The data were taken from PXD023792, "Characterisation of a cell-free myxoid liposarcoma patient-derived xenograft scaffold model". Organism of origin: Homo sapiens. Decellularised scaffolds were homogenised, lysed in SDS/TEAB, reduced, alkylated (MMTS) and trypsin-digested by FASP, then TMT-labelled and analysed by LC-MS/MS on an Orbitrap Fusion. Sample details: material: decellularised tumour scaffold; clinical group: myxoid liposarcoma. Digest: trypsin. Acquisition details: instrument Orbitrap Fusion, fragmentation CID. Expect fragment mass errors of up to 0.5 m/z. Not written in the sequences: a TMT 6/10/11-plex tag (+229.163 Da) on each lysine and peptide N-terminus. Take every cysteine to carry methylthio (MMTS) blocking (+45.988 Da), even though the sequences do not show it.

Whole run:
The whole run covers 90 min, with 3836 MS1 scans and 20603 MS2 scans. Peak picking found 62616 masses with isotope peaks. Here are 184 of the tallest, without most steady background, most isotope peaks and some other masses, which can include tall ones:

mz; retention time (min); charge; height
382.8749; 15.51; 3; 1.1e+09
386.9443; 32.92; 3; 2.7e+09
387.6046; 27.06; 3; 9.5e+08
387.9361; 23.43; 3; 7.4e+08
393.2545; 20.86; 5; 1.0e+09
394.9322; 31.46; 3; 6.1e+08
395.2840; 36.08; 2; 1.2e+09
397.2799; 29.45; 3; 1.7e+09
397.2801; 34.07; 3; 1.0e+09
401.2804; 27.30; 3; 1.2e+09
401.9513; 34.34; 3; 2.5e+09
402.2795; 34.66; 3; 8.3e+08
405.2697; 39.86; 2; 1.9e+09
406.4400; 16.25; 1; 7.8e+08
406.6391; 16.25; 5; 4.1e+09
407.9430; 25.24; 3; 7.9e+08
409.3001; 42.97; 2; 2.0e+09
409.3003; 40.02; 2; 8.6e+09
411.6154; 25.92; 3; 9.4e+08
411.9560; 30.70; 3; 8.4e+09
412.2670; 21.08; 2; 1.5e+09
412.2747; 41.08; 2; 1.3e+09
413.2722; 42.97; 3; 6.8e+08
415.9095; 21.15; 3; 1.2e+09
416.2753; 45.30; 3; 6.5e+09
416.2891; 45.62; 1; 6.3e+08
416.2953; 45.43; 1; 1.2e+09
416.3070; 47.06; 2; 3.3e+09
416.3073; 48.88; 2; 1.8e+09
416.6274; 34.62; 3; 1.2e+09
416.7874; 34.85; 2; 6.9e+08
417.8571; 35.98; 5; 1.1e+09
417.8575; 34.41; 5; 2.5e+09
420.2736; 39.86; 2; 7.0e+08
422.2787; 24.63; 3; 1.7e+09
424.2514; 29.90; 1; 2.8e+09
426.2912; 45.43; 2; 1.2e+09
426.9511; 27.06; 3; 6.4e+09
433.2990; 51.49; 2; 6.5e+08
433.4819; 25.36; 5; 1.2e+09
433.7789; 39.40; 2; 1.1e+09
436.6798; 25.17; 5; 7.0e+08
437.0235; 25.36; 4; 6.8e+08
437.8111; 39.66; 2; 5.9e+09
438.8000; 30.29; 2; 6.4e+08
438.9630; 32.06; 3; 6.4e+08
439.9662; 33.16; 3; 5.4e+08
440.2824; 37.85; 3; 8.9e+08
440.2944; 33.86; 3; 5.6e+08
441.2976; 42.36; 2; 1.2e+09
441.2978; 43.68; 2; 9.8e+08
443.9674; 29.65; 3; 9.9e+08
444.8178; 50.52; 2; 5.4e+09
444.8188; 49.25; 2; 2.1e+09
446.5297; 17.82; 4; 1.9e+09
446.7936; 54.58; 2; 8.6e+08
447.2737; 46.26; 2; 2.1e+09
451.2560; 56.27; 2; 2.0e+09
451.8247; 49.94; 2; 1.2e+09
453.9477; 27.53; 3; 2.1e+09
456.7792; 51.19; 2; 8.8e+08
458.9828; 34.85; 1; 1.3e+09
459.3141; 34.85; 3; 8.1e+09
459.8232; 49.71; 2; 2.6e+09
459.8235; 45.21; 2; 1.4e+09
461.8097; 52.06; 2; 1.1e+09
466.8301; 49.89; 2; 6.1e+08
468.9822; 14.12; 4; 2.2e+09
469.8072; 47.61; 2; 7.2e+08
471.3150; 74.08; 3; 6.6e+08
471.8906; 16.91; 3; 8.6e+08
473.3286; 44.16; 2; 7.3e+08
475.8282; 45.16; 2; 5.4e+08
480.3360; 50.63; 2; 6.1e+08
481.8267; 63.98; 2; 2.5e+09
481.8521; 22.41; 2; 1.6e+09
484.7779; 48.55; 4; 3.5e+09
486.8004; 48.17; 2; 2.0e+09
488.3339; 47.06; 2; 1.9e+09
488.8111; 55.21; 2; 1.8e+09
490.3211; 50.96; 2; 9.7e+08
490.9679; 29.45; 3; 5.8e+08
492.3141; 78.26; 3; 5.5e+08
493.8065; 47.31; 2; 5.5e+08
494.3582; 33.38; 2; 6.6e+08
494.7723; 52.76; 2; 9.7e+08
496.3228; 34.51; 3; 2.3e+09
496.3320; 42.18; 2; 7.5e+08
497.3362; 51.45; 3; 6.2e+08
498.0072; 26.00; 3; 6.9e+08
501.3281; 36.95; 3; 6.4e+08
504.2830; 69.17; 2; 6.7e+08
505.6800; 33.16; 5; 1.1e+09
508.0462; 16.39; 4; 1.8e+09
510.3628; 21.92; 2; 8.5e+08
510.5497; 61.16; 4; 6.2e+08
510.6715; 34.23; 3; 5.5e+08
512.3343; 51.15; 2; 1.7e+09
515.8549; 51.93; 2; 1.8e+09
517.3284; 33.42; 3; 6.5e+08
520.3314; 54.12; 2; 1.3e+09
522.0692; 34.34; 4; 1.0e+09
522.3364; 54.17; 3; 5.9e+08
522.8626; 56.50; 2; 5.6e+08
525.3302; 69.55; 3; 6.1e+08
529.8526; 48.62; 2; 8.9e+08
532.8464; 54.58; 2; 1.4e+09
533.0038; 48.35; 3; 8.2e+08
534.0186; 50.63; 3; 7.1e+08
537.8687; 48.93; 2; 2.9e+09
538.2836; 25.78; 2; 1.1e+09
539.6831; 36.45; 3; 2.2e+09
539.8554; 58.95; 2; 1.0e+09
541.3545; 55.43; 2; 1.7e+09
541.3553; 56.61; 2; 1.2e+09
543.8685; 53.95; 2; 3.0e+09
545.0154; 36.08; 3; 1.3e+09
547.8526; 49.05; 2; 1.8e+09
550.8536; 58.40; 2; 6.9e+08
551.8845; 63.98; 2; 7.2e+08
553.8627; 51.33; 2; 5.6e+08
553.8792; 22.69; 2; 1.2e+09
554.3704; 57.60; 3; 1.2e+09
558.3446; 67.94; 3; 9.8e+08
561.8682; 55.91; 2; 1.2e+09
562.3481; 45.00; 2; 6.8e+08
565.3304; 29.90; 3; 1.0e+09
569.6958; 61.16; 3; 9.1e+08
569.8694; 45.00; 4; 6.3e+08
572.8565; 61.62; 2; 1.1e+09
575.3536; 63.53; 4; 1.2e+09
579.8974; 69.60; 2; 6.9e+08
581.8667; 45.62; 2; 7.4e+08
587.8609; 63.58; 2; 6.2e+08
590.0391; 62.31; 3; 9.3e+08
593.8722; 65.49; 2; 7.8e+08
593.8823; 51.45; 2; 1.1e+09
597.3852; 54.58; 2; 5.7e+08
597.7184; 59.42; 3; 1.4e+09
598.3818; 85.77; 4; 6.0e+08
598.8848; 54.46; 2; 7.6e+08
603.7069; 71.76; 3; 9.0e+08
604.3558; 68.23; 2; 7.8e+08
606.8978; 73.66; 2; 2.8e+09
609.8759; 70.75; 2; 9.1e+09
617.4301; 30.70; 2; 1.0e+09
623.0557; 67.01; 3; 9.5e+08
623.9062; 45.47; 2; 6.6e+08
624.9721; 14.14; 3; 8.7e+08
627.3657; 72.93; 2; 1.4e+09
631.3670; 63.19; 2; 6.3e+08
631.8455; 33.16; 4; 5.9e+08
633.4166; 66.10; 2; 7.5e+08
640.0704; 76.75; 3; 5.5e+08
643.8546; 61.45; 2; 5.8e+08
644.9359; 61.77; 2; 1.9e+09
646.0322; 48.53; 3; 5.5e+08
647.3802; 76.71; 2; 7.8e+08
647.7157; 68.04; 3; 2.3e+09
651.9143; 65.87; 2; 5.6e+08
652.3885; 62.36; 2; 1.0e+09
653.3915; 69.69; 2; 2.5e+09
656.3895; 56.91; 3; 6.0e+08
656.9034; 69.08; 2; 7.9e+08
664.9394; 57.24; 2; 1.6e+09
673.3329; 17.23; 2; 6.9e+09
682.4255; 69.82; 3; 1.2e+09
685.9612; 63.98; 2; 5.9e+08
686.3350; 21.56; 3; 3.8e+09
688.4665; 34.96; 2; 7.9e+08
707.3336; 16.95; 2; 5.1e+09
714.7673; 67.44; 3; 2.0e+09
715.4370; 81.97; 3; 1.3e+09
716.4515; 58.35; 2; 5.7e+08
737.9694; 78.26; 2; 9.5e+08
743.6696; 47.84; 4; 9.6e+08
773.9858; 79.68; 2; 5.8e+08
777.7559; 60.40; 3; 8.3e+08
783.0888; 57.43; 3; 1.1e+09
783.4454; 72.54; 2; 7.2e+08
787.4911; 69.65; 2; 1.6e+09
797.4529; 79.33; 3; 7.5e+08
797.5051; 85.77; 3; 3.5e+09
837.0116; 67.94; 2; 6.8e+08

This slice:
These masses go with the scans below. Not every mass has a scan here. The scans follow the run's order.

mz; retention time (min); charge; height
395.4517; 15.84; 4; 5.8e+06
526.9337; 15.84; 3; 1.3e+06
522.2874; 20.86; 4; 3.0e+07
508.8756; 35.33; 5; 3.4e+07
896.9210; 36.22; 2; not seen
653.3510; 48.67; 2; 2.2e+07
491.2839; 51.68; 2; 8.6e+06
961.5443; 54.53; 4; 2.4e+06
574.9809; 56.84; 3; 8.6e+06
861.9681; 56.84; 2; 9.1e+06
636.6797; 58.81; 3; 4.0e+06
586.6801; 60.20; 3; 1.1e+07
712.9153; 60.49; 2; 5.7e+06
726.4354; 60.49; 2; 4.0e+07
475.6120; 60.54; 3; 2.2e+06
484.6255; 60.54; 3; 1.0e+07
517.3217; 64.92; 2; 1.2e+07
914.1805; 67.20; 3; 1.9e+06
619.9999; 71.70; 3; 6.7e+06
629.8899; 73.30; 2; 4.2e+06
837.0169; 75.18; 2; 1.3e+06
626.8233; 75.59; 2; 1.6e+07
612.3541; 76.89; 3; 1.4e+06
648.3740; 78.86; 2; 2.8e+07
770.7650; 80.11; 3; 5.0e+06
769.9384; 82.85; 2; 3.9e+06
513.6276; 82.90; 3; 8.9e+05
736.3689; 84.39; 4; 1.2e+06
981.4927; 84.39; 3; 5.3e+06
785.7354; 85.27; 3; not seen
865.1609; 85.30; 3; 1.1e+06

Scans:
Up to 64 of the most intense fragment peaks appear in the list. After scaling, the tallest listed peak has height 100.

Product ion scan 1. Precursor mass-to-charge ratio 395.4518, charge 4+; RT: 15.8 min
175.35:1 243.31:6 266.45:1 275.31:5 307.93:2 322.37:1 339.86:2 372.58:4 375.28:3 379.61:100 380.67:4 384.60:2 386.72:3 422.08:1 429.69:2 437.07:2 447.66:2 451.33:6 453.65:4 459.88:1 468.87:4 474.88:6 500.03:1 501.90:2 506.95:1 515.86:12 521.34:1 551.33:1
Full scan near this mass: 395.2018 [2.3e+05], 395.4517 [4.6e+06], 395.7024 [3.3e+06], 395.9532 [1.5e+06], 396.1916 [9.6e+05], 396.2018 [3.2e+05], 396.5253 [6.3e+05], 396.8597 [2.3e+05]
Ion assignments: 275.31 -> y_4²⁺; 339.86 -> y_5²⁺ +E; 386.72 -> b_4²⁺; 451.33 -> b_5²⁺ +E; 515.86 -> b_6²⁺ +E
Candidate sequences:
* RQEEEEAM(ox)RR: secure

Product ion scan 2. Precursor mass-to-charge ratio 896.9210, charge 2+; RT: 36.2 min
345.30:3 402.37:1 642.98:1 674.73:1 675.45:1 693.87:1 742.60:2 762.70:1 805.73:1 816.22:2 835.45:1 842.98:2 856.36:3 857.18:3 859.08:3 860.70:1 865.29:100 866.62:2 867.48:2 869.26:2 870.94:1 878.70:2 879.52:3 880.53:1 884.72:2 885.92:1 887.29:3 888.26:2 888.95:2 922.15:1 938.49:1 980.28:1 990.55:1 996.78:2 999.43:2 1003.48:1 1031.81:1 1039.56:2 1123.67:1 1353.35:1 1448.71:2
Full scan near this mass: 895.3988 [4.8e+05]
Ion assignments: 345.30 -> b_1 +D; 887.29 -> b_6; 869.26 -> b_6-H2O; 888.26 -> b_6 isotope
Candidate sequences:
* DGENLENNM(ox)ENLR: probable

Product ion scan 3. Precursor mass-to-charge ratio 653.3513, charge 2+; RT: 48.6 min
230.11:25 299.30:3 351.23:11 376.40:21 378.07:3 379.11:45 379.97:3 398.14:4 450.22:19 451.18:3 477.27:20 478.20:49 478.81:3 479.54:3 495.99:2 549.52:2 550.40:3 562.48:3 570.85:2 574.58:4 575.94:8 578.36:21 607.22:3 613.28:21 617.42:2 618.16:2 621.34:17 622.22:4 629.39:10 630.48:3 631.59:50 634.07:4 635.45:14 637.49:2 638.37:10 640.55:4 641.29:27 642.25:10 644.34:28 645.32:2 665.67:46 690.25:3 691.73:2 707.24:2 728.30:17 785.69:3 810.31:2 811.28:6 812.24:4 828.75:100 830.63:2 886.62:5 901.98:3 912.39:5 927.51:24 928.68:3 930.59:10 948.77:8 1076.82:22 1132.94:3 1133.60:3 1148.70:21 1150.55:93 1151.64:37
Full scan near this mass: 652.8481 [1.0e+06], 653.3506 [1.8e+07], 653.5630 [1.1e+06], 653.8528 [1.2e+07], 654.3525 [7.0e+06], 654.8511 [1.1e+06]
Ion assignments: 376.40 -> y_1 +K; 477.27 -> y_2 +T; 578.36 -> y_3 +T; 927.51 -> y_6 +VYS; 379.11 -> b_1 +C; 478.20 -> b_2 +V; 641.29 -> b_3 +Y; 728.30 -> b_4 +S; 912.39 -> b_6-H2O; 351.23 -> a_1; 450.22 -> a_2; 613.28 -> a_3; 644.34 -> parent-H2O²⁺; 379.97 -> b_1 isotope; 642.25 -> b_3 isotope; 928.68 -> y_6 isotope
Candidate sequences:
* CVYSTTK: secure

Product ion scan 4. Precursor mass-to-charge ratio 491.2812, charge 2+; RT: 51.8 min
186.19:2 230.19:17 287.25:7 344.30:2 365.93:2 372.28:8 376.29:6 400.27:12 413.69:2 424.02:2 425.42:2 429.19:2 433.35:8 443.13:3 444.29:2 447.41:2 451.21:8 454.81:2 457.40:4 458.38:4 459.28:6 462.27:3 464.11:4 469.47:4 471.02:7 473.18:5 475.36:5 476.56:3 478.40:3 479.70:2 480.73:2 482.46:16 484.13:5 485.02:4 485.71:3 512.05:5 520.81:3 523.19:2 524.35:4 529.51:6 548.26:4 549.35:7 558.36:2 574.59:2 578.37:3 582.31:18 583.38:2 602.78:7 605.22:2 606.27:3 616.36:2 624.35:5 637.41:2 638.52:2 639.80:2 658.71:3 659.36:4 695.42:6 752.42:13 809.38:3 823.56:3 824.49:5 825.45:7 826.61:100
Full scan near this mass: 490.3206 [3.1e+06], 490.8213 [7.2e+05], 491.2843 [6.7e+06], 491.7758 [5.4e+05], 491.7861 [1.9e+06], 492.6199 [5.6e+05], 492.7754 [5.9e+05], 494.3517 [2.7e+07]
Ion assignments: nothing assigned
Candidate sequences: unassigned

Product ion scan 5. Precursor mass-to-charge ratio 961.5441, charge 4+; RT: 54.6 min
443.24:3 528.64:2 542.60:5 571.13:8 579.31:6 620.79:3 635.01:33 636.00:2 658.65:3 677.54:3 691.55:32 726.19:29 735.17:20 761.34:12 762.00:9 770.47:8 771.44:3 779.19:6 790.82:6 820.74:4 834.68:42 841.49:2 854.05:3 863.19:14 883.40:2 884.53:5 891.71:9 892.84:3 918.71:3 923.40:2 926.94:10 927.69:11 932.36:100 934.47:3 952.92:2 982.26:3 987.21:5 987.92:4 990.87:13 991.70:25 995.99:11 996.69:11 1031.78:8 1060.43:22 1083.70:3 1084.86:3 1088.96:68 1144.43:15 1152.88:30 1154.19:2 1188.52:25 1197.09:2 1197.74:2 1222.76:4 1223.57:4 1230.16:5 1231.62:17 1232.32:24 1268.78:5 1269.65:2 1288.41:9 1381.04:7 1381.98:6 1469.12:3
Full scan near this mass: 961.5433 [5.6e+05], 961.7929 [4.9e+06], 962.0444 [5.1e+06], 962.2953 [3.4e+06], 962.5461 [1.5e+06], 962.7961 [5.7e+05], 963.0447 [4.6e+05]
Ion assignments: 883.40 -> y_17²⁺; 932.36 -> y_18²⁺ +P; 995.99 -> y_19²⁺ +Q; 1031.78 -> y_20²⁺ +A; 1060.43 -> y_21²⁺ +G; 1088.96 -> y_22²⁺ +G; 1152.88 -> y_23²⁺ +Q; 1231.62 -> y_25²⁺ +SA; 1288.41 -> y_26²⁺ +L; 884.53 -> b_4; 1083.70 -> b_6 +AQ; 542.60 -> b_6²⁺; 1268.78 -> b_8 +GQ; 635.01 -> b_8²⁺; 691.55 -> b_9²⁺ +L; 1469.12 -> b_10 +S; 735.17 -> b_10²⁺; 770.47 -> b_11²⁺ +A; 834.68 -> b_12²⁺ +Q; 863.19 -> b_13²⁺ +G; 891.71 -> b_14²⁺ +G; 926.94 -> b_15²⁺ +A; 1197.09 -> b_20²⁺; 571.13 -> b_7²⁺ or y_10²⁺; 1188.52 -> y_24²⁺ or b_20-H2O²⁺; 1269.65 -> b_8 isotope
Candidate sequences:
* KILAAQGQLSAQGGAQPSVEAPAAPRPTATQLTR: secure

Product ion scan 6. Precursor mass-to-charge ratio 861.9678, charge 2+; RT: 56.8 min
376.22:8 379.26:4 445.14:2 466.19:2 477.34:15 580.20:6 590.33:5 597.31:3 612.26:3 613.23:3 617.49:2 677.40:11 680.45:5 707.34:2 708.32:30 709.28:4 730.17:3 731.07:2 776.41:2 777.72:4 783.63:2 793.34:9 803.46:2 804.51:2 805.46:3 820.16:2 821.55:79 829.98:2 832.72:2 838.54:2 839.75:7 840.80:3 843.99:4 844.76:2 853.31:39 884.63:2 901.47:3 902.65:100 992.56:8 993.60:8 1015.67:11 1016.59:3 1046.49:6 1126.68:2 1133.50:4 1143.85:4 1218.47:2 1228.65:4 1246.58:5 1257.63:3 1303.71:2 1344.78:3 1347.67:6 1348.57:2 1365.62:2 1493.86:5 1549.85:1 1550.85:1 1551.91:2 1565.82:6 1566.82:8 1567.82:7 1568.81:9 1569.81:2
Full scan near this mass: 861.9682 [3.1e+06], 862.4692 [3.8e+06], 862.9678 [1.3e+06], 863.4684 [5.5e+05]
Ion assignments: 376.22 -> y_1 +K; 477.34 -> y_2 +T; 590.33 -> y_3 +I; 677.40 -> y_4 +S; 805.46 -> y_5 +Q; 902.65 -> y_6 +P; 1015.67 -> y_7 +L; 1257.63 -> y_9 +NQ; 1344.78 -> y_10 +S; 379.26 -> b_1 +C; 466.19 -> b_2 +S; 580.20 -> b_3 +N; 708.32 -> b_4 +Q; 821.55 -> b_5 +L; 1046.49 -> b_7 +PQ; 1133.50 -> b_8 +S; 1246.58 -> b_9 +I; 1347.67 -> b_10 +T; 884.63 -> y_6-H2O; 1126.68 -> y_8-NH3; 803.46 -> b_5-H2O; 901.47 -> b_6-NH3; 1228.65 -> b_9-H2O; 793.34 -> a_5; 853.31 -> parent-H2O²⁺; 709.28 -> b_4 isotope; 1016.59 -> y_7 isotope; 1348.57 -> b_10 isotope
Candidate sequences:
* CSNQLPQSITK: secure

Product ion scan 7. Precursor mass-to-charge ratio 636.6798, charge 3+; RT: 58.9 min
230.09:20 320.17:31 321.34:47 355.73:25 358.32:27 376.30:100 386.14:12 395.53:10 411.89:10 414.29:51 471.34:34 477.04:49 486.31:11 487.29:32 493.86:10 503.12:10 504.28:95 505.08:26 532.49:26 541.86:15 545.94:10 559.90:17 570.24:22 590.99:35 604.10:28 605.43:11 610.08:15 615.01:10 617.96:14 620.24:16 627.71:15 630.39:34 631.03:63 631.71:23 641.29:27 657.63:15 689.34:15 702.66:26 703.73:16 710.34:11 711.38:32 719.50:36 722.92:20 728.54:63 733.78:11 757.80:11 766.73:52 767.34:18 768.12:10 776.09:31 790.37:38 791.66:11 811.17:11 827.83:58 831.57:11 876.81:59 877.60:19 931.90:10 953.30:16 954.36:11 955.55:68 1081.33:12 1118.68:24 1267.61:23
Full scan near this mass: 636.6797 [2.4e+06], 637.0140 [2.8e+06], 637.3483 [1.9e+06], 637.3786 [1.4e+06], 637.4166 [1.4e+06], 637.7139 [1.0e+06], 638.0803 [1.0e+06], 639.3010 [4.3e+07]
Ion assignments: 376.30 -> y_1 +K; 504.28 -> y_2 +Q; 641.29 -> y_3 +H; 321.34 -> y_3²⁺; 790.37 -> y_4 +C; 953.30 -> y_5 +Y; 590.99 -> y_7²⁺ +VQ; 719.50 -> y_10²⁺ +VSA; 776.09 -> y_11²⁺ +I; 471.34 -> b_2 +QI; 570.24 -> b_3 +V; 657.63 -> b_4 +S; 728.54 -> b_5 +A; 414.29 -> b_6²⁺ +V; 955.55 -> b_7 +Q; 1118.68 -> b_8 +Y; 559.90 -> b_8²⁺; 1267.61 -> b_9 +C; 766.73 -> b_11²⁺ +HQ; 486.31 -> y_2-H2O; 358.32 -> b_1 or y_1-H2O; 710.34 -> y_10-H2O²⁺ or b_5-H2O; 631.03 -> parent-H2O³⁺; 505.08 -> y_2 isotope; 954.36 -> y_5 isotope
Candidate sequences:
* QIVSAVQYCHQK: secure

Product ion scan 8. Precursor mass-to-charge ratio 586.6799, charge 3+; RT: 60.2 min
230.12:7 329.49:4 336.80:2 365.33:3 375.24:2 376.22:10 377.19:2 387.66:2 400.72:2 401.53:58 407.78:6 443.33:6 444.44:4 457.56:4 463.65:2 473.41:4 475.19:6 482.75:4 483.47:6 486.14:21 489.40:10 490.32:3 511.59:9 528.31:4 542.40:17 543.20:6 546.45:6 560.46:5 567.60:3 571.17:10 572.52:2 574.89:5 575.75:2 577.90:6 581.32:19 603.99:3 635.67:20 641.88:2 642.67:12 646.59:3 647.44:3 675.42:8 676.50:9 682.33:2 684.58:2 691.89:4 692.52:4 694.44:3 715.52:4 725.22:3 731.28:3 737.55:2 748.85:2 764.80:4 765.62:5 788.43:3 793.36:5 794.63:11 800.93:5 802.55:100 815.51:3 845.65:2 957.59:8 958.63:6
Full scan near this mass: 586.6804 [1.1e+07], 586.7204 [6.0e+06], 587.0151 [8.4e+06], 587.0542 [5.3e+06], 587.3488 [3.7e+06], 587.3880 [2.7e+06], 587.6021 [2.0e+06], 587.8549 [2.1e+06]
Ion assignments: 376.22 -> y_1 +K; 737.55 -> y_4 +CIV; 794.63 -> y_5 +G; 957.59 -> y_6 +Y; 715.52 -> y_8²⁺ +KD; 401.53 -> b_3²⁺ +VKD; 511.59 -> b_5²⁺ +YG; 642.67 -> b_7²⁺ +CI; 377.19 -> y_1 isotope; 958.63 -> y_6 isotope
Candidate sequences:
* VKDYGCIVK: probable

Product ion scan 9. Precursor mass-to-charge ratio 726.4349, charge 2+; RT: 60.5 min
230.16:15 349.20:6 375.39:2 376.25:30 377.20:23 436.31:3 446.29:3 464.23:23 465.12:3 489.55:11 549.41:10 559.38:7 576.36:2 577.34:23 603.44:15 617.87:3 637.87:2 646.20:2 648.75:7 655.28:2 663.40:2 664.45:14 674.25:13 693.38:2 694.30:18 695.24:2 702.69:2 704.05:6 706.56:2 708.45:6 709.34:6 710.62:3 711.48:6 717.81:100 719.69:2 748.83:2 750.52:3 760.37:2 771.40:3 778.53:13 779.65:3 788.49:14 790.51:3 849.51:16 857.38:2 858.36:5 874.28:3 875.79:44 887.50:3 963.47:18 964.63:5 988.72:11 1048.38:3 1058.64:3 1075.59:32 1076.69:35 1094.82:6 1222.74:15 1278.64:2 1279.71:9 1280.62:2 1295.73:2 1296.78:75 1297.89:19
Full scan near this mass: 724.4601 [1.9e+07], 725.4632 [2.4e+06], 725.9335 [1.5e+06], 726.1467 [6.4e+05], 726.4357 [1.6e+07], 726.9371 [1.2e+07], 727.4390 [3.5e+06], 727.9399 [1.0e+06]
Ion assignments: 376.25 -> y_1 +K; 489.55 -> y_2 +I; 603.44 -> y_3 +N; 674.25 -> y_4 +A; 788.49 -> y_5 +N; 875.79 -> y_6 +S; 988.72 -> y_7 +I; 1075.59 -> y_8 +S; 464.23 -> b_2 +FS; 577.34 -> b_3 +I; 664.45 -> b_4 +S; 778.53 -> b_5 +N; 849.51 -> b_6 +A; 963.47 -> b_7 +N; 1076.69 -> b_8 +I; 771.40 -> y_5-NH3; 858.36 -> y_6-NH3; 446.29 -> b_2-H2O; 559.38 -> b_3-H2O; 349.20 -> a_1; 436.31 -> a_2; 549.41 -> a_3; 750.52 -> a_5; 717.81 -> parent-H2O²⁺; 465.12 -> b_2 isotope; 779.65 -> b_5 isotope; 964.63 -> b_7 isotope
Candidate sequences:
* FSISNANIK: secure

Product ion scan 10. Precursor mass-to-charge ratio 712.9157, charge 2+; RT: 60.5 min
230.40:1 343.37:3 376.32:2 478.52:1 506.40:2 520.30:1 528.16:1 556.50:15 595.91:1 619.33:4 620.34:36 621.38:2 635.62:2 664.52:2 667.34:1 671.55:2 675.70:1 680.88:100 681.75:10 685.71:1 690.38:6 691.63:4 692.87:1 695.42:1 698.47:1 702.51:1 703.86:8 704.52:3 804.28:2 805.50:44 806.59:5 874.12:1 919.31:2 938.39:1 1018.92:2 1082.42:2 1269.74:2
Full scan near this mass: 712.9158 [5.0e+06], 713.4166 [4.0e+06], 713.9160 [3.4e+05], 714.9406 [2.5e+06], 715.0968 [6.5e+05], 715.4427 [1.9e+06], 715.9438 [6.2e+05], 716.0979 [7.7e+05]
Ion assignments: 376.32 -> y_1 +K; 620.34 -> y_3 +PM(ox); 343.37 -> b_1 +L; 619.33 -> b_3 +YL; 690.38 -> b_4 +A; 805.50 -> b_5 +D; 703.86 -> parent-H2O²⁺; 621.38 -> y_3 isotope
Candidate sequences:
* LYLADPM(ox)K: secure

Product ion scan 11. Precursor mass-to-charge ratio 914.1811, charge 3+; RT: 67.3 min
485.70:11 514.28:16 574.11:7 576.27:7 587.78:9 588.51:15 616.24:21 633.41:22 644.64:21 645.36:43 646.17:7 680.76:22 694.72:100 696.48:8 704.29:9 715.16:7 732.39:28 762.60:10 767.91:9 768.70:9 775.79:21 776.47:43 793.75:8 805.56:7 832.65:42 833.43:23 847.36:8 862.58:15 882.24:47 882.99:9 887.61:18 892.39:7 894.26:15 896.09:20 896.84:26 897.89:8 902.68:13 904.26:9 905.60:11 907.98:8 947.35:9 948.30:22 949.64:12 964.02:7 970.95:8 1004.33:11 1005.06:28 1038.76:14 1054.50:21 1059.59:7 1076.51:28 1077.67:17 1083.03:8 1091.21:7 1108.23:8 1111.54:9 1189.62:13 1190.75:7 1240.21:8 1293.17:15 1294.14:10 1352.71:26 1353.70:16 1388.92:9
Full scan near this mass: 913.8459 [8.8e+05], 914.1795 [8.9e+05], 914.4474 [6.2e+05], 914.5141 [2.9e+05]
Ion assignments: 576.27 -> y_6; 633.41 -> y_7 +G; 732.39 -> y_8 +V; 847.36 -> y_9 +D; 1076.51 -> y_11 +QT; 1189.62 -> y_12 +I; 1352.71 -> y_13 +Y; 514.28 -> b_6²⁺; 587.78 -> b_7²⁺ +F; 645.36 -> b_9²⁺ +GG; 694.72 -> b_10²⁺ +V; 832.65 -> b_12²⁺ +YI; 896.84 -> b_13²⁺ +Q; 947.35 -> b_14²⁺ +T; 1005.06 -> b_15²⁺ +D; 1059.59 -> y_11-NH3; 887.61 -> b_13-H2O²⁺; 907.98 -> parent-H2O³⁺; 1077.67 -> y_11 isotope; 1190.75 -> y_12 isotope; 1353.70 -> y_13 isotope
Candidate sequences:
* KAAQLGFGGVYIQTDVGGSGLSR with an M+1 precursor: favoured
* KAAQ(deam)LGFGGVYIQTDVGGSGLSR: outside chance
The extra dalton could be deamidation or an isotope peak.

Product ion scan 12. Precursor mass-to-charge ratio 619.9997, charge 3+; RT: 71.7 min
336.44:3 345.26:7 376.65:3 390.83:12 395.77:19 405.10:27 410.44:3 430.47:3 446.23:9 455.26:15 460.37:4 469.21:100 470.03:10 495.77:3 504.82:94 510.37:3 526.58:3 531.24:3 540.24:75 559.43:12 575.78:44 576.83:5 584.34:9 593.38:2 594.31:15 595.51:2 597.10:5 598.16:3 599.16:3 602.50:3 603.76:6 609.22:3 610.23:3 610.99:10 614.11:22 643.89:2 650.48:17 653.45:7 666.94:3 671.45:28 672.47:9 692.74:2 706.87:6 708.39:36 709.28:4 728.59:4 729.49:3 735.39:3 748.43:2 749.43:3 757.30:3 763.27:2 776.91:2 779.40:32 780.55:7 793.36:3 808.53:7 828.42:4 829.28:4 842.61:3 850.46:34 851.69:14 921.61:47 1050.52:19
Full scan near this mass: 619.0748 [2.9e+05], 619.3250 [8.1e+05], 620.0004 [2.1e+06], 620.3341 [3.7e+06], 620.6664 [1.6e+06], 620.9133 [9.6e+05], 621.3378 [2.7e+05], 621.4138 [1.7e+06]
Ion assignments: 345.26 -> y_3 +GLR; 446.23 -> y_4 +T; 559.43 -> y_5 +I; 708.39 -> y_6 +C; 779.40 -> y_7 +A; 850.46 -> y_8 +A; 921.61 -> y_9 +A; 1050.52 -> y_10 +E; 594.31 -> y_11²⁺ +H; 584.34 -> b_3 +LQI; 671.45 -> b_4 +S; 808.53 -> b_5 +H; 405.10 -> b_5²⁺; 469.21 -> b_6²⁺ +E; 504.82 -> b_7²⁺ +A; 540.24 -> b_8²⁺ +A; 575.78 -> b_9²⁺ +A; 650.48 -> b_10²⁺ +C; 706.87 -> b_11²⁺ +I; 842.61 -> b_14²⁺ +TGL; 653.45 -> b_4-H2O; 614.11 -> parent-H2O³⁺; 672.47 -> b_4 isotope; 709.28 -> y_6 isotope
Candidate sequences:
* LQISHEAAACITGLR: secure

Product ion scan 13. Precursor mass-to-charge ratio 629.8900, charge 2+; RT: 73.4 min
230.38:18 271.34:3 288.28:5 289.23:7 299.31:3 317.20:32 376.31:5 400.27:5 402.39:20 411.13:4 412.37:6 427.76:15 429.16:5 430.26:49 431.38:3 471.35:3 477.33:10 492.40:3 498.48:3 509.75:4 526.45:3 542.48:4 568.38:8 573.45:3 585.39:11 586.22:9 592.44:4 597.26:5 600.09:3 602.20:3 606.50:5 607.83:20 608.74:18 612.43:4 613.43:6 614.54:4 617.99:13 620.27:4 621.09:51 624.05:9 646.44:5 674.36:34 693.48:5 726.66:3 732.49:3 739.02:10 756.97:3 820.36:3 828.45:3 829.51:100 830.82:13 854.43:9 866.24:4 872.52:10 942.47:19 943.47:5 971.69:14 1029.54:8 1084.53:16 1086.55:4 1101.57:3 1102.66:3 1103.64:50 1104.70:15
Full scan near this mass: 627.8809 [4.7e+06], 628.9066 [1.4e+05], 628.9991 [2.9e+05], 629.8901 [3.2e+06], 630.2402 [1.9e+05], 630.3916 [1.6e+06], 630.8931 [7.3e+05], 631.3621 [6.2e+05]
Ion assignments: 288.28 -> y_2 +LR; 585.39 -> y_5 +PTV; 732.49 -> y_6 +F; 829.51 -> y_7 +P; 942.47 -> y_8 +L; 317.20 -> b_1 +S; 430.26 -> b_2 +L; 674.36 -> b_4 +PF; 872.52 -> b_6 +PT; 971.69 -> b_7 +V; 1084.53 -> b_8 +L; 471.35 -> y_4-NH3; 568.38 -> y_5-NH3; 412.37 -> b_2-H2O; 854.43 -> b_6-H2O; 289.23 -> a_1; 402.39 -> a_2; 646.44 -> a_4; 621.09 -> parent-H2O²⁺; 431.38 -> b_2 isotope; 943.47 -> y_8 isotope
Candidate sequences:
* SLPFPTVLR: secure

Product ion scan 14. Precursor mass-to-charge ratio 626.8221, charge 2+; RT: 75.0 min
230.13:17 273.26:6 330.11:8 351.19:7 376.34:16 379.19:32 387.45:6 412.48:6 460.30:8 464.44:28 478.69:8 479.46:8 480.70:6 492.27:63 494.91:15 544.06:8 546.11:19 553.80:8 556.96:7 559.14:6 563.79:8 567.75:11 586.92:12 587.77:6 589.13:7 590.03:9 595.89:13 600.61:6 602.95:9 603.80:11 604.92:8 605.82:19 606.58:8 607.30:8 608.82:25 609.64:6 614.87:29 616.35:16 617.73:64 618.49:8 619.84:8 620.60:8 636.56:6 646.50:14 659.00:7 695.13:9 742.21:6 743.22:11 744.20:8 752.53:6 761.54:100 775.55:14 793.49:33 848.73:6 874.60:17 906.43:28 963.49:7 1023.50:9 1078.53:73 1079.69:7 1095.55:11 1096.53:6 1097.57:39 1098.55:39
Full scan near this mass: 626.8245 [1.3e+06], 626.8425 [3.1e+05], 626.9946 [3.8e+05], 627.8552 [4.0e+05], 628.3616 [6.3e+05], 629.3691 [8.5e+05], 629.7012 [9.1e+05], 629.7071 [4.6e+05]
Ion assignments: 460.30 -> y_4; 607.30 -> y_5 +F; 761.54 -> y_7 +PG; 874.60 -> y_8 +L; 379.19 -> b_1 +C; 492.27 -> b_2 +L; 646.50 -> b_4 +PG; 793.49 -> b_5 +F; 906.43 -> b_6 +L; 963.49 -> b_7 +G; 1078.53 -> b_8 +D; 273.26 -> y_2-NH3; 330.11 -> y_3-NH3; 775.55 -> b_5-H2O; 351.19 -> a_1; 464.44 -> a_2; 617.73 -> parent-H2O²⁺; 1079.69 -> b_8 isotope
Candidate sequences:
* CLPGFLGDR: secure

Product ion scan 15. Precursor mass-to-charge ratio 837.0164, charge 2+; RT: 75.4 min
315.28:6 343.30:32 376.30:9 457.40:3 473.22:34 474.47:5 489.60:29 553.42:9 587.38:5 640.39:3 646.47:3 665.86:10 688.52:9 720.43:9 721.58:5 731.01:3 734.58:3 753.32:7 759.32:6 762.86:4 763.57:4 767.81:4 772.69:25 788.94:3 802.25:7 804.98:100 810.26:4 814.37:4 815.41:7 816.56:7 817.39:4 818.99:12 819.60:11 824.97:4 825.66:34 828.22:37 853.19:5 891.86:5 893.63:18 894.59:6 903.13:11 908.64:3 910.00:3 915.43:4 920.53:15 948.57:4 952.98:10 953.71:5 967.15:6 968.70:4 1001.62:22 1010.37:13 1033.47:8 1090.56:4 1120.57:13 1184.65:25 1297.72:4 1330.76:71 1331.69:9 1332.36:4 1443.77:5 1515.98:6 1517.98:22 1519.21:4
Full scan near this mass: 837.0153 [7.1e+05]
Ion assignments: 376.30 -> y_1 +K; 819.60 -> y_5; 920.53 -> y_6 +T; 1120.57 -> y_8 +SL; 1330.76 -> y_10 +PI; 665.86 -> y_10²⁺; 343.30 -> b_1 +L; 553.42 -> b_3 +PI; 640.39 -> b_4 +S; 968.70 -> b_7 +LTN; 1184.65 -> b_9 +TD; 1297.72 -> b_10 +L; 587.38 -> y_3-NH3; 688.52 -> y_4-NH3; 315.28 -> a_1; 828.22 -> parent-H2O²⁺; 1331.69 -> y_10 isotope
Candidate sequences:
* LPISLTNTDLK: secure

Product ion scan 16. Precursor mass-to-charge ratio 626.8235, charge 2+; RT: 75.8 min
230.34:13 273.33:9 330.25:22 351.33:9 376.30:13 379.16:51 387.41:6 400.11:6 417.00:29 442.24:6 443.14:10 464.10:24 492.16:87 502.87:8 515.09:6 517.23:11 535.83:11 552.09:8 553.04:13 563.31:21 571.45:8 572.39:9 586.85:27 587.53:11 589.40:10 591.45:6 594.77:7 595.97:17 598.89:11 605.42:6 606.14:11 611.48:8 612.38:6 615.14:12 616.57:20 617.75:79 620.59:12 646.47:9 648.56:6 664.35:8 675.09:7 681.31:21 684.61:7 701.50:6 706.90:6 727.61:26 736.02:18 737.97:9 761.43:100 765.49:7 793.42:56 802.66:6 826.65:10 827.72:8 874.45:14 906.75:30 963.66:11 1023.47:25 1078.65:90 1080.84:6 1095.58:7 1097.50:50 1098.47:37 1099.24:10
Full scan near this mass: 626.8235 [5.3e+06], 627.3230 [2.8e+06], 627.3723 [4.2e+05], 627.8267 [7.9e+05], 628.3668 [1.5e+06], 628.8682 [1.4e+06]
Same precursor as scan 14. Shared peaks include that scan's b_1, b_2, b_5, b_7, b_8, y_7 and y_8.
Ion assignments: 664.35 -> y_6; 761.43 -> y_7 +P; 874.45 -> y_8 +L; 379.16 -> b_1 +C; 492.16 -> b_2 +L; 589.40 -> b_3 +P; 793.42 -> b_5 +GF; 963.66 -> b_7 +LG; 1078.65 -> b_8 +D; 330.25 -> y_3-NH3; 442.24 -> y_4-H2O; 571.45 -> b_3-H2O; 351.33 -> a_1; 765.49 -> a_5; 617.75 -> parent-H2O²⁺
Candidate sequences:
* CLPGFLGDR: secure

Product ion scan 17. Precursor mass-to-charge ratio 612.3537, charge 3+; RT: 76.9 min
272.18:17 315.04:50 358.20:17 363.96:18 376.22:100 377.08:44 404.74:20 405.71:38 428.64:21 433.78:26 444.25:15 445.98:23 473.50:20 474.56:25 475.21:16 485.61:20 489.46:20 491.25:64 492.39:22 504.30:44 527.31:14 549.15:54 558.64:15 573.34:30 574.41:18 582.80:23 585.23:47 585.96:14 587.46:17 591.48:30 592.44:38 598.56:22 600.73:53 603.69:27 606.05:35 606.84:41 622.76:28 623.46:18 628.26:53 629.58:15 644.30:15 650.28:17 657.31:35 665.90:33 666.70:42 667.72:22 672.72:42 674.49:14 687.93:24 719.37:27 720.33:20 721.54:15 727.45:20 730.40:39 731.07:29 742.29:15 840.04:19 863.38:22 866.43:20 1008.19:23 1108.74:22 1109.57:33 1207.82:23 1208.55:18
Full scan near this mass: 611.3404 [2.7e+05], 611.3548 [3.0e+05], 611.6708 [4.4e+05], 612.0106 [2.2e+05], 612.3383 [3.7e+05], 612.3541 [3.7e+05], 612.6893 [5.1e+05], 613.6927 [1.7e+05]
Ion assignments: 376.22 -> y_1 +K; 491.25 -> y_2 +D; 628.26 -> y_3 +H; 727.45 -> y_4 +V; 428.64 -> y_5²⁺ +E; 485.61 -> y_6²⁺ +L; 558.64 -> y_7²⁺ +F; 719.37 -> b_4; 866.43 -> b_5 +F; 433.78 -> b_5²⁺; 1108.74 -> b_7 +LE; 1207.82 -> b_8 +V; 730.40 -> b_10²⁺ +HD; 358.20 -> y_1-H2O; 672.72 -> y_9²⁺ or b_9²⁺
Candidate sequences:
* YVLNFLEVHDK: secure

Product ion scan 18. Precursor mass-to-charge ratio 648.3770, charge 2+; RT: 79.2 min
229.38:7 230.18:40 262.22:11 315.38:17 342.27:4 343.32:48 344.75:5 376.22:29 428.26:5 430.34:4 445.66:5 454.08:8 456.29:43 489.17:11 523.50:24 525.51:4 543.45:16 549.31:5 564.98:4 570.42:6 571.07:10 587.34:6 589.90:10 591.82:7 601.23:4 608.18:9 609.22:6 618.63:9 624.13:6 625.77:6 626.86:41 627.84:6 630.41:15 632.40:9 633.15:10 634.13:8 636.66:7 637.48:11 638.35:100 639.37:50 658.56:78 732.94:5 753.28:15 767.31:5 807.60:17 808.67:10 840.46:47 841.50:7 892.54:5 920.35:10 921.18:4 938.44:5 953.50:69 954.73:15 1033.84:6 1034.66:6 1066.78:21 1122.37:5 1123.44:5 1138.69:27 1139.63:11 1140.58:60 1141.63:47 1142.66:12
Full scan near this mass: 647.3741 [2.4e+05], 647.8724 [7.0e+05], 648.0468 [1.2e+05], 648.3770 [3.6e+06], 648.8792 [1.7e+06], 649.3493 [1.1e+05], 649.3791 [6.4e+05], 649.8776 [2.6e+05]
Ion assignments: 376.22 -> y_1 +K; 489.17 -> y_2 +L; 638.35 -> y_3 +C; 753.28 -> y_4 +D; 840.46 -> y_5 +S; 953.50 -> y_6 +L; 343.32 -> b_1 +L; 456.29 -> b_2 +L; 543.45 -> b_3 +S; 658.56 -> b_4 +D; 807.60 -> b_5 +C; 920.35 -> b_6 +L; 525.51 -> b_3-H2O; 315.38 -> a_1; 428.26 -> a_2; 630.41 -> a_4; 892.54 -> a_6; 808.67 -> b_5 isotope; 841.50 -> y_5 isotope; 921.18 -> b_6 isotope
Candidate sequences:
* LLSDCLK: secure

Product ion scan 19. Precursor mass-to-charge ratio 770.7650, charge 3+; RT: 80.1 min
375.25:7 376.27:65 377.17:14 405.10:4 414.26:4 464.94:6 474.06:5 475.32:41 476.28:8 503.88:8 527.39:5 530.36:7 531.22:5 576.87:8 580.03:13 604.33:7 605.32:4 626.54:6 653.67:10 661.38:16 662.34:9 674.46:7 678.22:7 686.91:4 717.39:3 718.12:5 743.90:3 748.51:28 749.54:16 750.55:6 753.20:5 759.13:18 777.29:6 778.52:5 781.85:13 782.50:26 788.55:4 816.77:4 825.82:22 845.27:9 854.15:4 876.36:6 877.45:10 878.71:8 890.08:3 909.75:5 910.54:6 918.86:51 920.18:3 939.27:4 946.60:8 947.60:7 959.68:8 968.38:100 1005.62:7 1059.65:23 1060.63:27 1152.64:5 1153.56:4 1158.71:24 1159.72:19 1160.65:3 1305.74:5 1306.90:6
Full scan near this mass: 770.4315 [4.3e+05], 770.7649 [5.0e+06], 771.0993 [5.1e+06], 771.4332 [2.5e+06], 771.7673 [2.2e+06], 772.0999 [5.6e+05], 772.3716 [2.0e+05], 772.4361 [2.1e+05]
Ion assignments: 376.27 -> y_1 +K; 475.32 -> y_2 +V; 604.33 -> y_3 +E; 661.38 -> y_4 +G; 748.51 -> y_5 +S; 877.45 -> y_6 +E; 1005.62 -> y_7 +Q; 1152.64 -> y_8 +M(ox); 576.87 -> y_8²⁺; 626.54 -> y_9²⁺ +V; 414.26 -> b_2 +LA; 527.39 -> b_3 +L; 674.46 -> b_4 +F; 788.55 -> b_5 +N; 946.60 -> b_7 +SA; 1059.65 -> b_8 +I; 530.36 -> b_8²⁺; 1158.71 -> b_9 +V; 580.03 -> b_9²⁺; 1305.74 -> b_10 +M(ox); 653.67 -> b_10²⁺; 717.39 -> b_11²⁺ +Q; 781.85 -> b_12²⁺ +E; 825.82 -> b_13²⁺ +S; 918.86 -> b_15²⁺ +GE; 968.38 -> b_16²⁺ +V; 377.17 -> y_1 isotope; 476.28 -> y_2 isotope; 662.34 -> y_4 isotope; 749.54 -> y_5 isotope; 1153.56 -> y_8 isotope; 1159.72 -> b_9 isotope
Candidate sequences:
* LALFNSAIVM(ox)QESGEVK: secure

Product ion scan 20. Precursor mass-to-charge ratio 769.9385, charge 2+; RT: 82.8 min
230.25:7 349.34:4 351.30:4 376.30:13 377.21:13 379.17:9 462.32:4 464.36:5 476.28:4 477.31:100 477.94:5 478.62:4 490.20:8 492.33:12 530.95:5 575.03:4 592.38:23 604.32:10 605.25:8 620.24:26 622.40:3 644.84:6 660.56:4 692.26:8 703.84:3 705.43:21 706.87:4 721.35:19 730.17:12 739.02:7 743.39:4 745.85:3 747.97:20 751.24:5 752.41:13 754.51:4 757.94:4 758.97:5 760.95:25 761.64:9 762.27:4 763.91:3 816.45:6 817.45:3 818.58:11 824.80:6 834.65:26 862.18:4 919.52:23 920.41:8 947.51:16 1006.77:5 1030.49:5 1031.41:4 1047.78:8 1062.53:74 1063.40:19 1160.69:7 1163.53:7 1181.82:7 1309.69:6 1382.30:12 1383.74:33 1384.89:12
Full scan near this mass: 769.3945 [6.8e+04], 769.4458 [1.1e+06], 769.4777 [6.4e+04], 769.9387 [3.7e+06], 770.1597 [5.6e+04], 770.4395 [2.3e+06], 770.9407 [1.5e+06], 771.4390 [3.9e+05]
Ion assignments: 376.30 -> y_1 +K; 477.31 -> y_2 +T; 592.38 -> y_3 +D; 705.43 -> y_4 +L; 818.58 -> y_5 +L; 919.52 -> y_6 +T; 1047.78 -> y_7 +Q; 1160.69 -> y_8 +L; 379.17 -> b_1 +C; 492.33 -> b_2 +L; 620.24 -> b_3 +Q; 721.35 -> b_4 +T; 947.51 -> b_6 +LL; 1062.53 -> b_7 +D; 1163.53 -> b_8 +T; 816.45 -> b_5-H2O; 351.30 -> a_1; 464.36 -> a_2; 760.95 -> parent-H2O²⁺; 920.41 -> y_6 isotope; 1063.40 -> b_7 isotope
Candidate sequences:
* CLQTLLDTK: secure

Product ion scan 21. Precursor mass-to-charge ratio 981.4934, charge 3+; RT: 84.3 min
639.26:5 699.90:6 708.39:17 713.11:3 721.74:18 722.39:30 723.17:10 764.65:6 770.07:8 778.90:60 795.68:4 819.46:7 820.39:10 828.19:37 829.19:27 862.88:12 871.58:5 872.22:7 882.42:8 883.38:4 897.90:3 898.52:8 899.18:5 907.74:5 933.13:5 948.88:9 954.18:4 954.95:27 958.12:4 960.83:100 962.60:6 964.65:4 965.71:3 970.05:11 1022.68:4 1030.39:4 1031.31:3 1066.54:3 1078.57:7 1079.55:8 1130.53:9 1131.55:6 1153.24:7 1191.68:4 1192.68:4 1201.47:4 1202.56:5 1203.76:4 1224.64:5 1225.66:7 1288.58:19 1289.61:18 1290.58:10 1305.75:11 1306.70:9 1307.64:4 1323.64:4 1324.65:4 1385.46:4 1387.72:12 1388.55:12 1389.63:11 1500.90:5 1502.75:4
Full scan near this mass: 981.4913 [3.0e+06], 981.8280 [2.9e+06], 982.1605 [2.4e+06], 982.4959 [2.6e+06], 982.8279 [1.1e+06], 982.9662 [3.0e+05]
Ion assignments: 639.26 -> y_5; 882.42 -> y_8 +SGV; 1130.53 -> y_10 +TM(ox); 1201.47 -> y_11 +A; 1288.58 -> y_12 +S; 1387.72 -> y_13 +V; 933.13 -> y_17²⁺; 1078.57 -> b_8; 1191.68 -> b_9 +L; 1305.75 -> b_10 +N; 778.90 -> b_12²⁺ +HL; 828.19 -> b_13²⁺ +V; 871.58 -> b_14²⁺ +S; 883.38 -> y_8 isotope; 1131.55 -> y_10 isotope; 1289.61 -> y_12 isotope; 1306.70 -> b_10 isotope; 1388.55 -> y_13 isotope
Candidate sequences:
* LTTPTYGDLNHLVSATM(ox)SGVTTCLR: probable

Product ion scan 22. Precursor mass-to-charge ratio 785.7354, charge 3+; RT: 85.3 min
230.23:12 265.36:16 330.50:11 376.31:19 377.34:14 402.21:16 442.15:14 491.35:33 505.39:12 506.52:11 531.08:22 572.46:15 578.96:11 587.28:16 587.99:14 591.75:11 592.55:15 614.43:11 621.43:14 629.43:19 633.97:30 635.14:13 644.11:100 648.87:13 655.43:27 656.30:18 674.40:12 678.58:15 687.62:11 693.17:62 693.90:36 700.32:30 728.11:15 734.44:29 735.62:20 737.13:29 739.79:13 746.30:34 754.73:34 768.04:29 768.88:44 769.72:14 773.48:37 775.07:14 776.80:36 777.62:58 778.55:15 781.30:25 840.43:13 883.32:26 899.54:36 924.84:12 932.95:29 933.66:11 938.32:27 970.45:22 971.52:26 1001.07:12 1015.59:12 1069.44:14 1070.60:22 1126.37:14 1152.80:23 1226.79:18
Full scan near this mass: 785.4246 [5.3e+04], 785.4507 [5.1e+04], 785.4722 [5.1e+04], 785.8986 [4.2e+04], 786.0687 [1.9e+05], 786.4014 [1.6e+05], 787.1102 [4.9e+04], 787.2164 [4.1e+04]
Ion assignments: 376.31 -> y_1 +K; 491.35 -> y_2 +D; 734.44 -> y_4 +GW; 883.32 -> y_5 +C; 970.45 -> y_6 +S; 1069.44 -> y_7 +V; 591.75 -> y_8²⁺ +I; 531.08 -> b_8²⁺; 587.28 -> b_9²⁺ +I; 644.11 -> b_10²⁺ +I; 693.17 -> b_11²⁺ +V; 737.13 -> b_12²⁺ +S; 932.95 -> b_15²⁺ +CGW; 728.11 -> b_12-H2O²⁺
Candidate sequences:
* FSPNSSNPIIVSCGWDK: probable

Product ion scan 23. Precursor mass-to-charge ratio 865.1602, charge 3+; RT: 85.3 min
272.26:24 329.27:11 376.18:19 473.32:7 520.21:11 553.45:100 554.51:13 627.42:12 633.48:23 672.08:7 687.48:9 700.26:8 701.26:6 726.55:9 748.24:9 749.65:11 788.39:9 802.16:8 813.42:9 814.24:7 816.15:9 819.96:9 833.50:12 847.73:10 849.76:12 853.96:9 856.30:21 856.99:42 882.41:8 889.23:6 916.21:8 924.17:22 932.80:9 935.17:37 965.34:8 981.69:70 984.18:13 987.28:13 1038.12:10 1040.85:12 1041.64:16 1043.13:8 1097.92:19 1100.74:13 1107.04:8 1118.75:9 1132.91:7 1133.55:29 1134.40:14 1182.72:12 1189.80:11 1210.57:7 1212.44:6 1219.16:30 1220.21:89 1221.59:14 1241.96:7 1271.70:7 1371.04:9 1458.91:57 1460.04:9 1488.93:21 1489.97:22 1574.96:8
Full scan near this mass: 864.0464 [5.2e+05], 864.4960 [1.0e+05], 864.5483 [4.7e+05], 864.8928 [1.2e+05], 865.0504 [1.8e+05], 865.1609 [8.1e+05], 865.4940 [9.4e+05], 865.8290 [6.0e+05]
Ion assignments: 376.18 -> y_1 +K; 520.21 -> y_3 +GS; 633.48 -> y_4 +I; 748.24 -> y_5 +D; 553.45 -> y_6²⁺ +K; 984.18 -> y_14²⁺; 1097.92 -> y_16²⁺ +LN; 1133.55 -> y_17²⁺ +A; 329.27 -> b_1 +V; 627.42 -> b_4 +ALN; 726.55 -> b_5 +V; 813.42 -> b_6 +S; 687.48 -> b_11²⁺; 1488.93 -> b_12 +D; 1100.74 -> b_17-H2O²⁺; 1489.97 -> b_12 isotope
Candidate sequences:
* VALNVSCANLLDKDIGSK: secure

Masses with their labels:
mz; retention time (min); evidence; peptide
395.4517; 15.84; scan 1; RQEEEEAM(ox)RR
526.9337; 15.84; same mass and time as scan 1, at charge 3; RQEEEEAM(ox)RR
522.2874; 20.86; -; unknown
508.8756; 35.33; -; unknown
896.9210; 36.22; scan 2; DGENLENNM(ox)ENLR
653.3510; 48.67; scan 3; CVYSTTK
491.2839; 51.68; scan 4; unknown
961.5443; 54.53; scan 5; KILAAQGQLSAQGGAQPSVEAPAAPRPTATQLTR
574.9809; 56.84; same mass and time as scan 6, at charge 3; CSNQLPQSITK
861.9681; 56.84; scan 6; CSNQLPQSITK
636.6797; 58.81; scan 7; QIVSAVQYCHQK
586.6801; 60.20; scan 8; VKDYGCIVK
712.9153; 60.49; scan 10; LYLADPM(ox)K
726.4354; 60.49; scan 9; FSISNANIK
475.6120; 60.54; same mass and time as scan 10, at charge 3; LYLADPM(ox)K
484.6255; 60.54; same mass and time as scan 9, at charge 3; FSISNANIK
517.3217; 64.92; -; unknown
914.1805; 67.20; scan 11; KAAQLGFGGVYIQTDVGGSGLSR with an M+1 precursor (uncertain)
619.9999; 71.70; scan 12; LQISHEAAACITGLR
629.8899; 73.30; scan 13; SLPFPTVLR
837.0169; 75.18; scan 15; LPISLTNTDLK
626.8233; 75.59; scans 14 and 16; CLPGFLGDR
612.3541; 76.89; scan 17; YVLNFLEVHDK
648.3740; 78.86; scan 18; LLSDCLK
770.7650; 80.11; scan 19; LALFNSAIVM(ox)QESGEVK
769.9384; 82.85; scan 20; CLQTLLDTK
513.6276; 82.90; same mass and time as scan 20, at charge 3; CLQTLLDTK
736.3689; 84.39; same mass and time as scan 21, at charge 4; LTTPTYGDLNHLVSATM(ox)SGVTTCLR
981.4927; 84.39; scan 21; LTTPTYGDLNHLVSATM(ox)SGVTTCLR
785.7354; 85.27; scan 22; FSPNSSNPIIVSCGWDK
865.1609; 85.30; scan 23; VALNVSCANLLDKDIGSK